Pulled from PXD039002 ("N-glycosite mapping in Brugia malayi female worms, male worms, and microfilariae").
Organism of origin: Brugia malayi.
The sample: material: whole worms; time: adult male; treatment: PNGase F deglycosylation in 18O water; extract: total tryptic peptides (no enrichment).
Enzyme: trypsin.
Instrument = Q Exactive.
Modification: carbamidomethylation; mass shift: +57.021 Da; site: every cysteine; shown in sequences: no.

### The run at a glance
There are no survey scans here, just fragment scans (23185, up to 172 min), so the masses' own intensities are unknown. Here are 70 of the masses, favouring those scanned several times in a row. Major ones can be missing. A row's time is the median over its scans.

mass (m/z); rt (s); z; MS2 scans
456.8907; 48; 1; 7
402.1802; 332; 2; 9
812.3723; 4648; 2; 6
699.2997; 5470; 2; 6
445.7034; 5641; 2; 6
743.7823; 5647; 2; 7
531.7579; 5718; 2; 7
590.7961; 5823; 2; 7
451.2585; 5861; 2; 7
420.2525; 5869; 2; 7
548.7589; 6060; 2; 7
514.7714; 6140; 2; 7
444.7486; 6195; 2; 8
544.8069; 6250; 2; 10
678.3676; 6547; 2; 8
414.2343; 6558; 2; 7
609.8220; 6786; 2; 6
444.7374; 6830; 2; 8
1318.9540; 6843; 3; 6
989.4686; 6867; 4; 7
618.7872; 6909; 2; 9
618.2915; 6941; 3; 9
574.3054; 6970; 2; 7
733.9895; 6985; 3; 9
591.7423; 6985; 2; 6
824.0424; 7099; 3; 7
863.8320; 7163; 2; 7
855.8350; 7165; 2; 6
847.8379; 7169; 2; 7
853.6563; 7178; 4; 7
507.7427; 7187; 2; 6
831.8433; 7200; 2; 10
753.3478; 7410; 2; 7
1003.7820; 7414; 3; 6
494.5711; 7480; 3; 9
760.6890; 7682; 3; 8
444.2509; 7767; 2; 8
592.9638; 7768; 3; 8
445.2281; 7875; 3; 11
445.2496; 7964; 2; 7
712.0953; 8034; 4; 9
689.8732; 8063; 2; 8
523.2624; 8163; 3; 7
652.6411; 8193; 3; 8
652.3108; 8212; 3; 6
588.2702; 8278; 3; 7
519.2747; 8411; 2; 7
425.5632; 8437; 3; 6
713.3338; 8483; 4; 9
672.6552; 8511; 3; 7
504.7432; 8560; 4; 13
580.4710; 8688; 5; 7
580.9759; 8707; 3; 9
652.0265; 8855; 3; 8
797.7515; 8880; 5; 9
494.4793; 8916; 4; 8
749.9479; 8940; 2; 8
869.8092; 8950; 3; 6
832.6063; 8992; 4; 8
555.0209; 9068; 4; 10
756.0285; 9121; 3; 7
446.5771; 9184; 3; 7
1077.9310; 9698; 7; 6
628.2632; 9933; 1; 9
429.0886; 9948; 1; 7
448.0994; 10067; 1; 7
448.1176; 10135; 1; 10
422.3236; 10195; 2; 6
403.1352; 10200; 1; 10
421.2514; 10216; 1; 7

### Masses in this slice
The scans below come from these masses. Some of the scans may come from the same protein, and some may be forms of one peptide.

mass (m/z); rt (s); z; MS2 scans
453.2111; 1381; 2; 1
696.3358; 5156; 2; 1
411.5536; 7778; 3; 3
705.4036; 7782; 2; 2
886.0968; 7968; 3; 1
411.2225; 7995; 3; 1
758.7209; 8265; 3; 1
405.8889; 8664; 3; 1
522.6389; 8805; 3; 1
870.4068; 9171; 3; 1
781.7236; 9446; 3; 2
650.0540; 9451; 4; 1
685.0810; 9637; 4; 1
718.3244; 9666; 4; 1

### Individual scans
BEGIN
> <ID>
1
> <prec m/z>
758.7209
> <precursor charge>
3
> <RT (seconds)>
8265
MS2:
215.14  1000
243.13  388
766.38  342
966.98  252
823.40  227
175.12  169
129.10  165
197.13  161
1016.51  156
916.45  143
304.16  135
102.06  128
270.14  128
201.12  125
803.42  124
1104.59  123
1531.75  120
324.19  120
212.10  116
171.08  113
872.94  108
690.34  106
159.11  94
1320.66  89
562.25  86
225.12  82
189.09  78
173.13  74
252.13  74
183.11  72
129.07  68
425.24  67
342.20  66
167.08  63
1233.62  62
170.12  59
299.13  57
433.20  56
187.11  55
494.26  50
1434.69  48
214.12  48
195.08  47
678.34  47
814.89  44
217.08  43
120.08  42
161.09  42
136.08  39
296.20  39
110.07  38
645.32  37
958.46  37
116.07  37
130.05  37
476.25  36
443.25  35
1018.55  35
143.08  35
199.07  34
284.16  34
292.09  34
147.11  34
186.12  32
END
Peaks accounted for: 175.12 (y1 +R); 304.16 (y2 +E); 433.20 (y3 +E); 562.25 (y4 +E); 690.34 (y5 +K); 803.42 (y6 +L); 1104.59 (y9 +STL); 1233.62 (y10 +E); 1320.66 (y11 +S); 1531.75 (y13 +PN); 766.38 (y13(2+)); 823.40 (y14(2+) +N); 872.94 (y15(2+) +V); 916.45 (y16(2+) +S); 966.98 (y17(2+) +T); 1016.51 (y18(2+) +V); 243.13 (b2 +EI); 342.20 (b3 +V); 443.25 (b4 +T); 814.89 (y14-17(2+)); 958.46 (y17-17(2+)); 225.12 (b2-18); 324.19 (b3-18); 425.24 (b4-18); 102.06 (a1); 215.14 (a2); 159.11 (internal-SV-28); 161.09 (internal-TS-28); 171.08 (internal-TS-18); 173.13 (internal-VT-28); 183.11 (internal-VT-18); 186.12 (internal-VN-28); 187.11 (internal-SV); 189.09 (internal-TS); 199.07 (internal-SE-18); 201.12 (internal-VT); 212.10 (internal-NP); 214.12 (internal-VN); 217.08 (internal-SE); 299.13 (internal-PNS)
Peptide candidates:
1. EIVTSVNPNSESTLLKEEER | 99%
From: BMA-PQN-22 (Bma-pqn-22, A0A4E9ETY6)

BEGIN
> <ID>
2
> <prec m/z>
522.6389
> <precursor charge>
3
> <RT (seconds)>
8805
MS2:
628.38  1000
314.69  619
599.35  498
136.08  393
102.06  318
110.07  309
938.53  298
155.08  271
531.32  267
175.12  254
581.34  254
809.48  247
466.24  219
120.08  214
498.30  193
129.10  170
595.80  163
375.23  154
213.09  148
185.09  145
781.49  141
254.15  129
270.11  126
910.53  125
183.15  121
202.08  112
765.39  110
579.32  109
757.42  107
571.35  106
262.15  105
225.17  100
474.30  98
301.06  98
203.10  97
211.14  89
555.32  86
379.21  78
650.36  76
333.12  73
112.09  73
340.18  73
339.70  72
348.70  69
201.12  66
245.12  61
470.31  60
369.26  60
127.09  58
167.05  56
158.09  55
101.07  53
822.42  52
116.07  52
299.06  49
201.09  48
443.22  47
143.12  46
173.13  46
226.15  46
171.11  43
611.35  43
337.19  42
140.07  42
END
Peaks accounted for: 175.12 (y1 +R); 262.15 (y2 +S); 375.23 (y3 +I); 474.30 (y4 +V); 531.32 (y5 +G); 628.38 (y6 +P); 314.69 (y6(2+)); 757.42 (y7 +E); 369.26 (b3 +RIV); 498.30 (b4 +E); 599.35 (b5 +T); 348.70 (b6(2+) +P); 809.48 (b7 +L); 938.53 (b8 +E); 158.09 (y1-17); 245.12 (y2-17); 611.35 (y6-17); 127.09 (b2-17(2+)); 581.34 (b5-18); 339.70 (b6-18(2+)); 470.31 (a4); 571.35 (a5); 781.49 (a7); 910.53 (a8); 155.08 (internal-PG); 173.13 (internal-IS-28); 183.15 (internal-PL-28); 201.12 (internal-IS); 211.14 (internal-PL); 254.15 (internal-PGV); 340.18 (internal-PLE); 102.06 (immonium E); 112.09 (immonium R-17)
Peptide candidates:
1. RIVETPLEPGVISR | 99%
From: BMA-PQN-22 (Bma-pqn-22, A0A4E9ETY6)
Likely co-fragmented peptide: SNMAVAEVDALSGFR, 3+, precursor 522.92. Ions: 202.08 (b2); 333.12 (b3); 379.21 (y3); 466.24 (y4); 579.32 (y5); 650.36 (y6); 765.39 (y7)

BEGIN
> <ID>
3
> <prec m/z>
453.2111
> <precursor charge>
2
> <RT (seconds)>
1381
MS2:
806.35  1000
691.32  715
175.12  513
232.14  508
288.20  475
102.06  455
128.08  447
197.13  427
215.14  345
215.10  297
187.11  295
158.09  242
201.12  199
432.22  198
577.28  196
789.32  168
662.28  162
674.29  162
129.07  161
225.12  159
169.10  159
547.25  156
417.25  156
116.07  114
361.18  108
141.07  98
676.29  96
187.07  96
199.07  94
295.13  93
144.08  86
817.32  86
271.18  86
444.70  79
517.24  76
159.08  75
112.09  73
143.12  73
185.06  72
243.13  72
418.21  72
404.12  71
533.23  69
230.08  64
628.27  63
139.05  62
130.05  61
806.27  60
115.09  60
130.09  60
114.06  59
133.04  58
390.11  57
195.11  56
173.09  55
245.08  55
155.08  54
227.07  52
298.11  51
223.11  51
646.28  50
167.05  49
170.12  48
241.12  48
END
Peaks accounted for: 175.12 (y1 +R); 288.20 (y2 +I); 417.25 (y3 +E); 577.28 (y4 +C); 691.32 (y5 +N); 806.35 (y6 +D); 215.10 (b2 +VD); 158.09 (y1-17); 271.18 (y2-17); 674.29 (y5-17); 789.32 (y6-17); 187.11 (a2); 444.70 (precursor-17(2+)); 215.14 (internal-EI-28); 225.12 (internal-EI-18); 230.08 (internal-DN); 243.13 (internal-EI); 390.11 (internal-DNC); 404.12 (internal-NCE); 102.06 (immonium E); 112.09 (immonium R-17); 133.04 (immonium C(cam))
Peptide candidates:
1. VDNCEIR | 99%
From: peptidylprolyl isomerase (FKBP13, O96335)

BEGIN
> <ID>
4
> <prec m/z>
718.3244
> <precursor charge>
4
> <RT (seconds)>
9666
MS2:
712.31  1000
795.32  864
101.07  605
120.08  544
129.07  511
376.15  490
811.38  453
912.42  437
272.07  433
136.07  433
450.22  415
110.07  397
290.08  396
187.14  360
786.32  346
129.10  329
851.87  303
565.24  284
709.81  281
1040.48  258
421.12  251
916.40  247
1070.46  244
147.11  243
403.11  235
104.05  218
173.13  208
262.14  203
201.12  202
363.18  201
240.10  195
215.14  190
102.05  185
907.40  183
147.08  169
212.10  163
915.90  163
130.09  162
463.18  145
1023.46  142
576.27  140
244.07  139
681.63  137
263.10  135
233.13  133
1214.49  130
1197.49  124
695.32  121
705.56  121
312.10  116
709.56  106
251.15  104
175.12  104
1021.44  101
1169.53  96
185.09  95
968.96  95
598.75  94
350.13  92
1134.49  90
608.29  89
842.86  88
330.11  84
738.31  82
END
Peaks accounted for: 147.11 (y1 +K); 262.14 (y2 +D); 363.18 (y3 +T); 450.22 (y4 +S); 565.24 (y5 +D); 712.31 (y6 +F); 811.38 (y7 +V); 912.42 (y8 +T); 1040.48 (y9 +Q); 290.08 (b2 +EC); 421.12 (b3 +M); 1214.49 (b10); 795.32 (b13(2+) +PYD); 851.87 (b14(2+) +I); 915.90 (b15(2+) +Q); 129.10 (y1-18); 130.09 (y1-17); 1023.46 (y9-17); 576.27 (y10-17(2+)); 272.07 (b2-18); 403.11 (b3-18); 598.75 (b10-18(2+)); 786.32 (b13-18(2+)); 842.86 (b14-18(2+)); 1021.44 (b17-18(2+)); 102.05 (a1); 173.13 (internal-LS-28); 185.09 (internal-SP); 201.12 (internal-LS); 251.15 (internal-HL); 263.10 (internal-FD); 350.13 (internal-FDS); 376.15 (internal-PYD); 463.18 (internal-SPYD); 101.07 (immonium Q); 104.05 (immonium M); 110.07 (immonium H); 120.08 (immonium F); 136.07 (immonium Y); 916.40 (b15(2+) M+1)
Peptide candidates:
1. ECMVYGHHLSPYDIQQTVFDSTDK | 99%
From: Bm10202, isoform b (Bm10202, A0A1P6BFU0)

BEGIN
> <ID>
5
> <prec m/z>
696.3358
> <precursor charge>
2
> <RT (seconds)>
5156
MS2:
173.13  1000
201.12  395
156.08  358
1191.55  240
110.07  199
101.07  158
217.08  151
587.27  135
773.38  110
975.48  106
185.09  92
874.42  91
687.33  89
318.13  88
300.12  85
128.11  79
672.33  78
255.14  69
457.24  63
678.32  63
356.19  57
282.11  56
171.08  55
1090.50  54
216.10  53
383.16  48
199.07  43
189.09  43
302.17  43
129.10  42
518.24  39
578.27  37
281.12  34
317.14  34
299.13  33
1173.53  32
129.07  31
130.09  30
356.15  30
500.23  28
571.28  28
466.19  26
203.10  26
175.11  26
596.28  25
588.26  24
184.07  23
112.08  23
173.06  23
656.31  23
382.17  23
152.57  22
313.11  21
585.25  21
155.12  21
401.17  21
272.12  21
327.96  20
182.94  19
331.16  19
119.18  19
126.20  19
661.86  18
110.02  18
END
Peaks accounted for: 156.08 (y1 +H); 255.14 (y2 +V); 356.19 (y3 +T); 457.24 (y4 +T); 571.28 (y5 +N); 672.33 (y6 +T); 773.38 (y7 +T); 874.42 (y8 +T); 975.48 (y9 +T); 1090.50 (y10 +D); 1191.55 (y11 +T); 596.28 (y11(2+)); 201.12 (b2 +TV); 302.17 (b3 +T); 518.24 (b5 +DT); 1173.53 (y11-18); 587.27 (y11-18(2+)); 500.23 (b5-18); 173.13 (a2); 687.33 (precursor-18(2+)); 175.11 (internal-TT-28); 185.09 (internal-TT-18); 189.09 (internal-TD-28); 199.07 (internal-TD-18); 203.10 (internal-TT); 216.10 (internal-TN); 217.08 (internal-TD); 299.13 (internal-TTN-18); 300.12 (internal-TDT-18); 317.14 (internal-TTN); 318.13 (internal-TDT); 110.07 (immonium H)
Peptide candidates:
1. TVTDTTTTNTTVH | 99%
From: BMA-PQN-22 (Bma-pqn-22, A0A4E9ETY6)

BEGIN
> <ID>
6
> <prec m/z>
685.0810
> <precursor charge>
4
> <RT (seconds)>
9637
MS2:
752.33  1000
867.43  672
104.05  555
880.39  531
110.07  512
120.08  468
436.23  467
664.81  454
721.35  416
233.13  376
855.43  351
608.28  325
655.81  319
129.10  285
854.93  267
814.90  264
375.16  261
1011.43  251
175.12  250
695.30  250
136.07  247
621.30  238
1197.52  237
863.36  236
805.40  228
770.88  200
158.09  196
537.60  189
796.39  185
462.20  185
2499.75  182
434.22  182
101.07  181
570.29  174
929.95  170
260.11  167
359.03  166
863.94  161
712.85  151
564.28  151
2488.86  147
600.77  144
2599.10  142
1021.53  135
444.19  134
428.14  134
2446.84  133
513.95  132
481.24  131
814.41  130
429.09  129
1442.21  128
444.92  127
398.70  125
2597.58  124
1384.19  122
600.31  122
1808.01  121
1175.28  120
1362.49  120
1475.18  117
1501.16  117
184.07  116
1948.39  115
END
Peaks accounted for: 175.12 (y1 +R); 436.23 (y3 +FN); 608.28 (y5 +GD); 695.30 (y6 +S); 752.33 (y7 +G); 880.39 (y8 +Q); 1011.43 (y9 +M); 1197.52 (y11 +SV); 796.39 (b7); 398.70 (b7(2+)); 867.43 (b8 +A); 434.22 (b8(2+)); 564.28 (b10(2+) +PY); 621.30 (b11(2+) +N); 664.81 (b12(2+) +S); 721.35 (b13(2+) +I); 481.24 (b13(3+)); 770.88 (b14(2+) +V); 814.41 (b15(2+) +S); 863.94 (b16(2+) +V); 158.09 (y1-17); 863.36 (y8-17); 655.81 (b12-18(2+)); 805.40 (b15-18(2+)); 854.93 (b16-18(2+)); 855.43 (b16-17(2+)); 260.11 (internal-MQ); 375.16 (internal-PYN); 462.20 (internal-PYNS); 101.07 (immonium Q); 104.05 (immonium M); 110.07 (immonium H); 120.08 (immonium F); 136.07 (immonium Y)
Peptide candidates:
1. KTQHETAAPYNSIVSVMQGSGDFNR | 99%
From: BMA-PQN-22 (Bma-pqn-22, A0A4E9ETY6)

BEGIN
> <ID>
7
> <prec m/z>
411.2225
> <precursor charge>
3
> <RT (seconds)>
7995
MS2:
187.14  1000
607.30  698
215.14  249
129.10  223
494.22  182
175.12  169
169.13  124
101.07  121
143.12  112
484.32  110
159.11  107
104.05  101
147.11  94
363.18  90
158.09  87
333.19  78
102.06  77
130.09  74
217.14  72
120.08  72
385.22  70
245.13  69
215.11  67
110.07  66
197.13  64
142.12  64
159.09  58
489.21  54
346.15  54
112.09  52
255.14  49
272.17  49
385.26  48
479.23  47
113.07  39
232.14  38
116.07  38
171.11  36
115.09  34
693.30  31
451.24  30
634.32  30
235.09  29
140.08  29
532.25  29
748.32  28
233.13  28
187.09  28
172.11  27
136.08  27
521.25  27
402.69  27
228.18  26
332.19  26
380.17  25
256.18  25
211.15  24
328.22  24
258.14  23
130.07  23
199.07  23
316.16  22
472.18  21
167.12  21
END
Peaks accounted for: 175.12 (y1 +R); 272.17 (y2 +P); 385.26 (y3 +L); 484.32 (y4 +V); 256.18 (b2 +RV); 385.22 (b3 +E); 532.25 (b4 +M(ox)); 748.32 (b6 +SE); 158.09 (y1-17); 255.14 (y2-17); 120.08 (b2-17(2+)); 228.18 (a2); 102.06 (immonium E); 104.05 (immonium M); 112.09 (immonium R-17)
Peptide candidates:
1. RVEM(ox)SEVLPR | 90%
From: BMA-PQN-22 (Bma-pqn-22, A0A4E9ETY6)

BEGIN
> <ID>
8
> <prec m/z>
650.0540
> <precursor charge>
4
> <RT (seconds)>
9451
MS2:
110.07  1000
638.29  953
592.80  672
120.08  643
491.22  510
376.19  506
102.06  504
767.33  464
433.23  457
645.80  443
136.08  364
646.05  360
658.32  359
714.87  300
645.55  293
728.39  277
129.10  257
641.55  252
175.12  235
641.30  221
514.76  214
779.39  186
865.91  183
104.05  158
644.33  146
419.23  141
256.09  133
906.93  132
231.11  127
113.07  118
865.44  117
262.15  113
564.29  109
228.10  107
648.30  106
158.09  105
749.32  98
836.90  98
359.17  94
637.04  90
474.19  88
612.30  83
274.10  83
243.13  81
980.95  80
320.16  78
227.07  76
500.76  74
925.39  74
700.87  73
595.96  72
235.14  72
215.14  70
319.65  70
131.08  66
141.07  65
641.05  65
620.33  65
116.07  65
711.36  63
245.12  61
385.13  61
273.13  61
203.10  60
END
Peaks accounted for: 175.12 (y1 +R); 262.15 (y2 +S); 376.19 (y3 +N); 491.22 (y4 +D); 638.29 (y5 +F); 319.65 (y5(2+)); 767.33 (y6 +E); 925.39 (y8 +GT); 728.39 (b7); 865.44 (b8 +H); 433.23 (b8(2+)); 514.76 (b9(2+) +Y); 564.29 (b10(2+) +V); 592.80 (b11(2+) +G); 658.32 (b12(2+) +M); 714.87 (b13(2+) +L); 779.39 (b14(2+) +E); 836.90 (b15(2+) +D); 158.09 (y1-17); 245.12 (y2-17); 359.17 (y3-17); 474.19 (y4-17); 749.32 (y6-18); 612.30 (b6-17); 711.36 (b7-17); 906.93 (b17-18(2+)); 645.55 (precursor-18(4+)); 645.80 (precursor-17(4+)); 215.14 (internal-TL); 243.13 (internal-LE); 256.09 (internal-GDT-18); 274.10 (internal-GDT); 320.16 (internal-YVG); 102.06 (immonium E); 104.05 (immonium M); 110.07 (immonium H); 120.08 (immonium F); 136.08 (immonium Y); 646.05 (precursor-17(4+) M+1)
Peptide candidates:
1. KGDTLNVHYVGMLEDGTEFDNSR | 99%
From: peptidylprolyl isomerase (FKBP13, O96335)

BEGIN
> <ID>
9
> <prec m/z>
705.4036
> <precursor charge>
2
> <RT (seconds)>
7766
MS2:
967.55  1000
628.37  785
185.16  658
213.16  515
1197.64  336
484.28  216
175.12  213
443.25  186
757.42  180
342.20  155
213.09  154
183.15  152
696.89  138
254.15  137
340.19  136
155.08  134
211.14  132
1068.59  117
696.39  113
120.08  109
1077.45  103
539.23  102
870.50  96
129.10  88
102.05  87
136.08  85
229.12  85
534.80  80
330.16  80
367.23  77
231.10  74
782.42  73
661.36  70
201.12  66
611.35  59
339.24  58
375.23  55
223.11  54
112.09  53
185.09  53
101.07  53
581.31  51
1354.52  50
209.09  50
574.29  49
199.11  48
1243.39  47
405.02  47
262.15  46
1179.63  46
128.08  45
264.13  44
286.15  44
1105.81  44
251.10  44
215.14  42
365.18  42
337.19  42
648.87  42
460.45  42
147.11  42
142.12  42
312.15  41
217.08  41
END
Against scan 2, this peptide measures about 156.10 Da lighter. Shared peaks include scan 2's y1, y2, y3, y6 and y7. Moved by the same mass: that scan's b3 to 213.16 (b2 here), b4 to 342.20 (b3 here), b5 to 443.25 (b4 here), b8 to 782.42 (b7 here).
Peaks accounted for: 175.12 (y1 +R); 262.15 (y2 +S); 375.23 (y3 +I); 628.37 (y6 +PGV); 757.42 (y7 +E); 870.50 (y8 +L); 967.55 (y9 +P); 484.28 (y9(2+)); 1068.59 (y10 +T); 534.80 (y10(2+)); 1197.64 (y11 +E); 213.16 (b2 +IV); 342.20 (b3 +E); 443.25 (b4 +T); 782.42 (b7 +PLE); 611.35 (y6-17); 1179.63 (y11-18); 185.16 (a2); 696.39 (precursor-18(2+)); 155.08 (internal-PG); 183.15 (internal-PL-28); 199.11 (internal-TP); 201.12 (internal-IS); 211.14 (internal-PL); 213.09 (internal-ET-18); 229.12 (internal-VE); 231.10 (internal-ET); 254.15 (internal-PGV); 312.15 (internal-VET-18); 330.16 (internal-VET); 340.19 (internal-PLE); 367.23 (internal-PGVI); 102.05 (immonium E); 112.09 (immonium R-17); 696.89 (precursor-18(2+) M+1)
Peptide candidates:
1. IVETPLEPGVISR | 99%
From: BMA-PQN-22 (Bma-pqn-22, A0A4E9ETY6)

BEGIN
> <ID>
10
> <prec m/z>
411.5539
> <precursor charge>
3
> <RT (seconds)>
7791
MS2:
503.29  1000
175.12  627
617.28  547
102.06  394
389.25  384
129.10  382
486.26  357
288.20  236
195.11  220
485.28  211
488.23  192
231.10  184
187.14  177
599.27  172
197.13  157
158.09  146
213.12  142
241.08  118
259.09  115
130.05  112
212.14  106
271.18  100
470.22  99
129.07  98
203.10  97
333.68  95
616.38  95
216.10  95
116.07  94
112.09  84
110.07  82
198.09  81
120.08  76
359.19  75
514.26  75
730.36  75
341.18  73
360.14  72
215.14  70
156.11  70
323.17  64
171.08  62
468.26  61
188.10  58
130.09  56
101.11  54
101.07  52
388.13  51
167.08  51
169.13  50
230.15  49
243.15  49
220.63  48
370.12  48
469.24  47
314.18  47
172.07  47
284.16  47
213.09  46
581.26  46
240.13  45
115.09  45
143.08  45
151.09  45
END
Peaks accounted for: 175.12 (y1 +R); 288.20 (y2 +L); 389.25 (y3 +T); 503.29 (y4 +N); 616.38 (y5 +I); 230.15 (b2 +KT); 359.19 (b3 +E); 488.23 (b4 +E); 617.28 (b5 +E); 730.36 (b6 +I); 158.09 (y1-17); 271.18 (y2-17); 485.28 (y4-18); 486.26 (y4-17); 243.15 (y4-18(2+)); 212.14 (b2-18); 213.12 (b2-17); 341.18 (b3-18); 470.22 (b4-18); 599.27 (b5-18); 101.11 (a1); 187.14 (internal-TL-28); 188.10 (internal-NT-28); 197.13 (internal-TL-18); 198.09 (internal-NT-18); 203.10 (internal-TE-28); 213.09 (internal-TE-18); 215.14 (internal-TL); 216.10 (internal-NT); 231.10 (internal-TE); 241.08 (internal-EE-18); 259.09 (internal-EE); 360.14 (internal-TEE); 370.12 (internal-EEE-18); 388.13 (internal-EEE); 102.06 (immonium E); 112.09 (immonium R-17)
Peptide candidates:
1. KTEEEINTLR | 99%
From: Tumor protein D52 family protein (Bm3342, A0A4E9F2E1)

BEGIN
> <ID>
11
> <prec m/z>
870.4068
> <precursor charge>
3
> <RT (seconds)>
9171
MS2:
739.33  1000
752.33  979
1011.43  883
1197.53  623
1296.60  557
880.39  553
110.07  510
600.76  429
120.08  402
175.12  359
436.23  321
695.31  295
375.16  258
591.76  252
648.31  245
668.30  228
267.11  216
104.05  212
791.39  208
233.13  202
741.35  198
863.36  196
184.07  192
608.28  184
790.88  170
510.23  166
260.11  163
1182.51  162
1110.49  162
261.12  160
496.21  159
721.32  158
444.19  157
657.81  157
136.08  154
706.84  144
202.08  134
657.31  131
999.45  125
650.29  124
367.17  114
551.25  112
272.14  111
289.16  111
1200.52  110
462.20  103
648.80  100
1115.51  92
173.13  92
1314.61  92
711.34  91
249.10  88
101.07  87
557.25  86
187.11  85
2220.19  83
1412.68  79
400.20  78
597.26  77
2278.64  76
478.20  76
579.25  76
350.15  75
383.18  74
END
Compared with scan 6, the neutral mass is about 128.10 Da lighter. The peaks in common include that scan's y1, y3, y5, y6, y7, y8, y9 and y11. Moved by the same mass, divided by the ion's charge: scan 6's b7 to 668.30 (b6 here), b8 to 739.33 (b7 here), b11(2+) to 557.25 (b10(2+) here), b12(2+) to 600.76 (b11(2+) here), b13(2+) to 657.31 (b12(2+) here).
Peaks accounted for: 175.12 (y1 +R); 289.16 (y2 +N); 436.23 (y3 +F); 551.25 (y4 +D); 608.28 (y5 +G); 695.31 (y6 +S); 752.33 (y7 +G); 880.39 (y8 +Q); 1011.43 (y9 +M); 1110.49 (y10 +V); 1197.53 (y11 +S); 1296.60 (y12 +V); 648.80 (y12(2+)); 367.17 (b3 +TQH); 496.21 (b4 +E); 597.26 (b5 +T); 668.30 (b6 +A); 739.33 (b7 +A); 999.45 (b9 +PY); 557.25 (b10(2+) +N); 1200.52 (b11 +S); 600.76 (b11(2+)); 657.31 (b12(2+) +I); 1412.68 (b13 +V); 706.84 (b13(2+)); 272.14 (y2-17); 863.36 (y8-17); 350.15 (b3-17); 478.20 (b4-18); 579.25 (b5-18); 650.29 (b6-18); 721.32 (b7-18); 1182.51 (b11-18); 591.76 (b11-18(2+)); 648.31 (b12-18(2+)); 741.35 (b14-18(2+)); 790.88 (b15-18(2+)); 791.39 (b15-17(2+)); 711.34 (a7); 184.07 (internal-NS-18); 187.11 (internal-VS); 202.08 (internal-NS); 233.13 (internal-PY-28); 249.10 (internal-HE-18); 260.11 (internal-MQ); 261.12 (internal-PY); 267.11 (internal-HE); 375.16 (internal-PYN); 462.20 (internal-PYNS); 101.07 (immonium Q); 104.05 (immonium M); 110.07 (immonium H); 120.08 (immonium F); 136.08 (immonium Y); 657.81 (b12(2+) M+1)
Peptide candidates:
1. TQHETAAPYNSIVSVMQGSGDFNR | 99%
From: BMA-PQN-22 (Bma-pqn-22, A0A4E9ETY6)

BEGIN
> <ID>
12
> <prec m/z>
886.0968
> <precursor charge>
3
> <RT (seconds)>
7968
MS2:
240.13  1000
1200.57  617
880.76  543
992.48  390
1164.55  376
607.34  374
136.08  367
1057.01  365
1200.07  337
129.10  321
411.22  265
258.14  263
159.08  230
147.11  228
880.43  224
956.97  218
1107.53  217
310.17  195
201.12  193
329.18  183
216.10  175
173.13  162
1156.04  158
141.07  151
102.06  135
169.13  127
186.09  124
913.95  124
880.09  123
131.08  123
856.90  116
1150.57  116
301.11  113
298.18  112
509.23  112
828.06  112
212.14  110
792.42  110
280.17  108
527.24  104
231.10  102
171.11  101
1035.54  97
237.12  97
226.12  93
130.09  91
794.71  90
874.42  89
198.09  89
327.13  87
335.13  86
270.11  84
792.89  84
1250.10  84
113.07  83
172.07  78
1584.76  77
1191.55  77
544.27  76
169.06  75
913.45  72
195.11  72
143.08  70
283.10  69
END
Peaks accounted for: 147.11 (y1 +K); 310.17 (y2 +Y); 411.22 (y3 +T); 607.34 (y5 +PV); 792.42 (y7 +GQ); 1035.54 (y9 +KD); 1150.57 (y10 +D); 856.90 (y15(2+)); 913.45 (y16(2+) +L); 956.97 (y17(2+) +S); 992.48 (y18(2+) +A); 1057.01 (y19(2+) +E); 1107.53 (y20(2+) +T); 1164.55 (y21(2+) +N); 1200.07 (y22(2+) +A); 159.08 (b2 +GT); 258.14 (b3 +V); 329.18 (b4 +A); 544.27 (b6 +NT); 129.10 (y1-18); 130.09 (y1-17); 1156.04 (y21-17(2+)); 1191.55 (y22-17(2+)); 141.07 (b2-18); 240.13 (b3-18); 527.24 (b6-17); 131.08 (a2); 880.09 (precursor-18(3+)); 880.43 (precursor-17(3+)); 171.11 (internal-VA); 172.07 (internal-GN); 173.13 (internal-TV-28); 186.09 (internal-AN); 198.09 (internal-NT-18); 201.12 (internal-TV); 216.10 (internal-NT); 226.12 (internal-QP); 231.10 (internal-TE); 280.17 (internal-PVT-18); 283.10 (internal-EGN-18); 298.18 (internal-PVT); 301.11 (internal-EGN); 335.13 (internal-GNY); 102.06 (immonium E); 136.08 (immonium Y); 880.76 (precursor-17(3+) M+1); 913.95 (y16(2+) M+1); 1200.57 (y22(2+) M+1)
Peptide candidates:
1. GTVANTEASLEGNYVDKDGQPVTYK | 99%
From: BMA-PQN-22 (Bma-pqn-22, A0A4E9ETY6)

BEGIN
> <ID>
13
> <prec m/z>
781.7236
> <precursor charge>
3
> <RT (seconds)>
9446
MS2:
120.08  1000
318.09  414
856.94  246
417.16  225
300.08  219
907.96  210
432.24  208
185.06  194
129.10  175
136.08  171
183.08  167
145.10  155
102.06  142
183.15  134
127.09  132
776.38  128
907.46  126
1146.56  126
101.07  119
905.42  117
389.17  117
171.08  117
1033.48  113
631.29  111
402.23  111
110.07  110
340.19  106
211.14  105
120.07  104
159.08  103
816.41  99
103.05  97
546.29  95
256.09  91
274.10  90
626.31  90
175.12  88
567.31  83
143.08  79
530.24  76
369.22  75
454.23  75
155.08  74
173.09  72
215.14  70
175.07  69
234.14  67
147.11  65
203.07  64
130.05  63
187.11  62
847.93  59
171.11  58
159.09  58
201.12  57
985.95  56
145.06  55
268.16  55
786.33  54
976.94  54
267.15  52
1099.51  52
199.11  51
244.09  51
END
Peaks accounted for: 147.11 (y1 +K); 234.14 (y2 +S); 432.24 (y4 +PT); 546.29 (y5 +N); 776.38 (y7 +TE); 905.42 (y8 +E); 1033.48 (y9 +Q); 1146.56 (y10 +L); 856.94 (y15(2+)); 907.46 (y16(2+) +T); 203.07 (b2 +DS); 318.09 (b3 +D); 417.16 (b4 +V); 530.24 (b5 +I); 631.29 (b6 +T); 129.10 (y1-18); 847.93 (y15-18(2+)); 185.06 (b2-18); 300.08 (b3-18); 175.07 (a2); 389.17 (a4); 340.19 (internal-PLE); 454.23 (internal-PLEN); 567.31 (internal-PLENI); 101.07 (immonium Q); 102.06 (immonium E); 907.96 (y16(2+) M+1)
Peptide candidates:
1. DSDVITPLENILQETENPTSK | 99%
From: Deoxyuridine 5'-triphosphate nucleotidohydrolase (bma-dut-1, A0A0K0JGF3)

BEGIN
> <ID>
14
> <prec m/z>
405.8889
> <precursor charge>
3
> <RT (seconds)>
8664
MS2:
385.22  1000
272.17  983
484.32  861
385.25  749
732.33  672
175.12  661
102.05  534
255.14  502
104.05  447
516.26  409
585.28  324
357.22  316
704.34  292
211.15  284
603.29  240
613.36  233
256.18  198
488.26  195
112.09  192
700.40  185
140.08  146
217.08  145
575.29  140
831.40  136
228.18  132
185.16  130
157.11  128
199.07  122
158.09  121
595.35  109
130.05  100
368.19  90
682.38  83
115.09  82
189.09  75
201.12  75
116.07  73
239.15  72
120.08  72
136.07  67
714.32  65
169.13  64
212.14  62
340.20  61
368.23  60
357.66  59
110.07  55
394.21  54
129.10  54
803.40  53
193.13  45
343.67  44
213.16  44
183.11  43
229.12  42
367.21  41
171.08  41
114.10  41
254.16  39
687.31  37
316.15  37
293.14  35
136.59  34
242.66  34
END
Relative to scan 7, the neutral mass is about 16.00 Da lighter. The peaks in common include that scan's b2, b3, y1, y2, y3 and y4. Moved by the same mass: that scan's b4 to 516.26, b6 to 732.33.
Peaks accounted for: 175.12 (y1 +R); 272.17 (y2 +P); 136.59 (y2(2+)); 385.25 (y3 +L); 193.13 (y3(2+)); 484.32 (y4 +V); 242.66 (y4(2+)); 613.36 (y5 +E); 700.40 (y6 +S); 256.18 (b2 +RV); 385.22 (b3 +E); 516.26 (b4 +M); 603.29 (b5 +S); 732.33 (b6 +E); 831.40 (b7 +V); 157.11 (y1-18); 158.09 (y1-17); 254.16 (y2-18); 255.14 (y2-17); 368.23 (y3-17); 595.35 (y5-18); 682.38 (y6-18); 239.15 (b2-17); 120.08 (b2-17(2+)); 367.21 (b3-18); 368.19 (b3-17); 585.28 (b5-18); 293.14 (b5-18(2+)); 714.32 (b6-18); 357.66 (b6-18(2+)); 228.18 (a2); 357.22 (a3); 488.26 (a4); 575.29 (a5); 704.34 (a6); 803.40 (a7); 185.16 (internal-VL-28); 189.09 (internal-SE-28); 199.07 (internal-SE-18); 201.12 (internal-VE-28); 213.16 (internal-VL); 217.08 (internal-SE); 229.12 (internal-VE); 316.15 (internal-SEV); 102.05 (immonium E); 104.05 (immonium M); 112.09 (immonium R-17)
Peptide candidates:
1. RVEMSEVLPR | 99%
From: BMA-PQN-22 (Bma-pqn-22, A0A4E9ETY6)

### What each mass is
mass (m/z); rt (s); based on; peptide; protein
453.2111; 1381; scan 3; VDNCEIR; FKBP13
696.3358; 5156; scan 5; TVTDTTTTNTTVH; Bma-pqn-22
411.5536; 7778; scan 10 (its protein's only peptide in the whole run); KTEEEINTLR; Tumor protein D52 family protein (A0A4E9F2E1) (rests on one peptide)
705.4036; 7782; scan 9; IVETPLEPGVISR; Bma-pqn-22
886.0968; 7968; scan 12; GTVANTEASLEGNYVDKDGQPVTYK; Bma-pqn-22
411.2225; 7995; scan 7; RVEM(ox)SEVLPR; Bma-pqn-22
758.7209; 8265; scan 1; EIVTSVNPNSESTLLKEEER; Bma-pqn-22
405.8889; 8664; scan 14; RVEMSEVLPR; Bma-pqn-22
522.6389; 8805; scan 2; RIVETPLEPGVISR; Bma-pqn-22
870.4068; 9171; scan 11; TQHETAAPYNSIVSVMQGSGDFNR; Bma-pqn-22
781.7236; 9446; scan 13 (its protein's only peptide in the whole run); DSDVITPLENILQETENPTSK; bma-dut-1 (rests on one peptide)
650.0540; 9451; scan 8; KGDTLNVHYVGMLEDGTEFDNSR; FKBP13
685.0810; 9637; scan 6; KTQHETAAPYNSIVSVMQGSGDFNR; Bma-pqn-22
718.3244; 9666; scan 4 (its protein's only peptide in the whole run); ECMVYGHHLSPYDIQQTVFDSTDK; Bm10202, isoform b (A0A1P6BFU0) (rests on one peptide)

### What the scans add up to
- Scans 1, 2, 5, 6, 7, 9, 11, 12 and 14: 8 peptides of BMA-PQN-22 (Bma-pqn-22, A0A4E9ETY6). These scans cover residues 661-720, 722-755 and 766-778 of its 778 residues.
- Scans 3 and 8: 2 peptides of peptidylprolyl isomerase (FKBP13, O96335). These scans cover residues 34-40 and 43-65 of its 137 residues.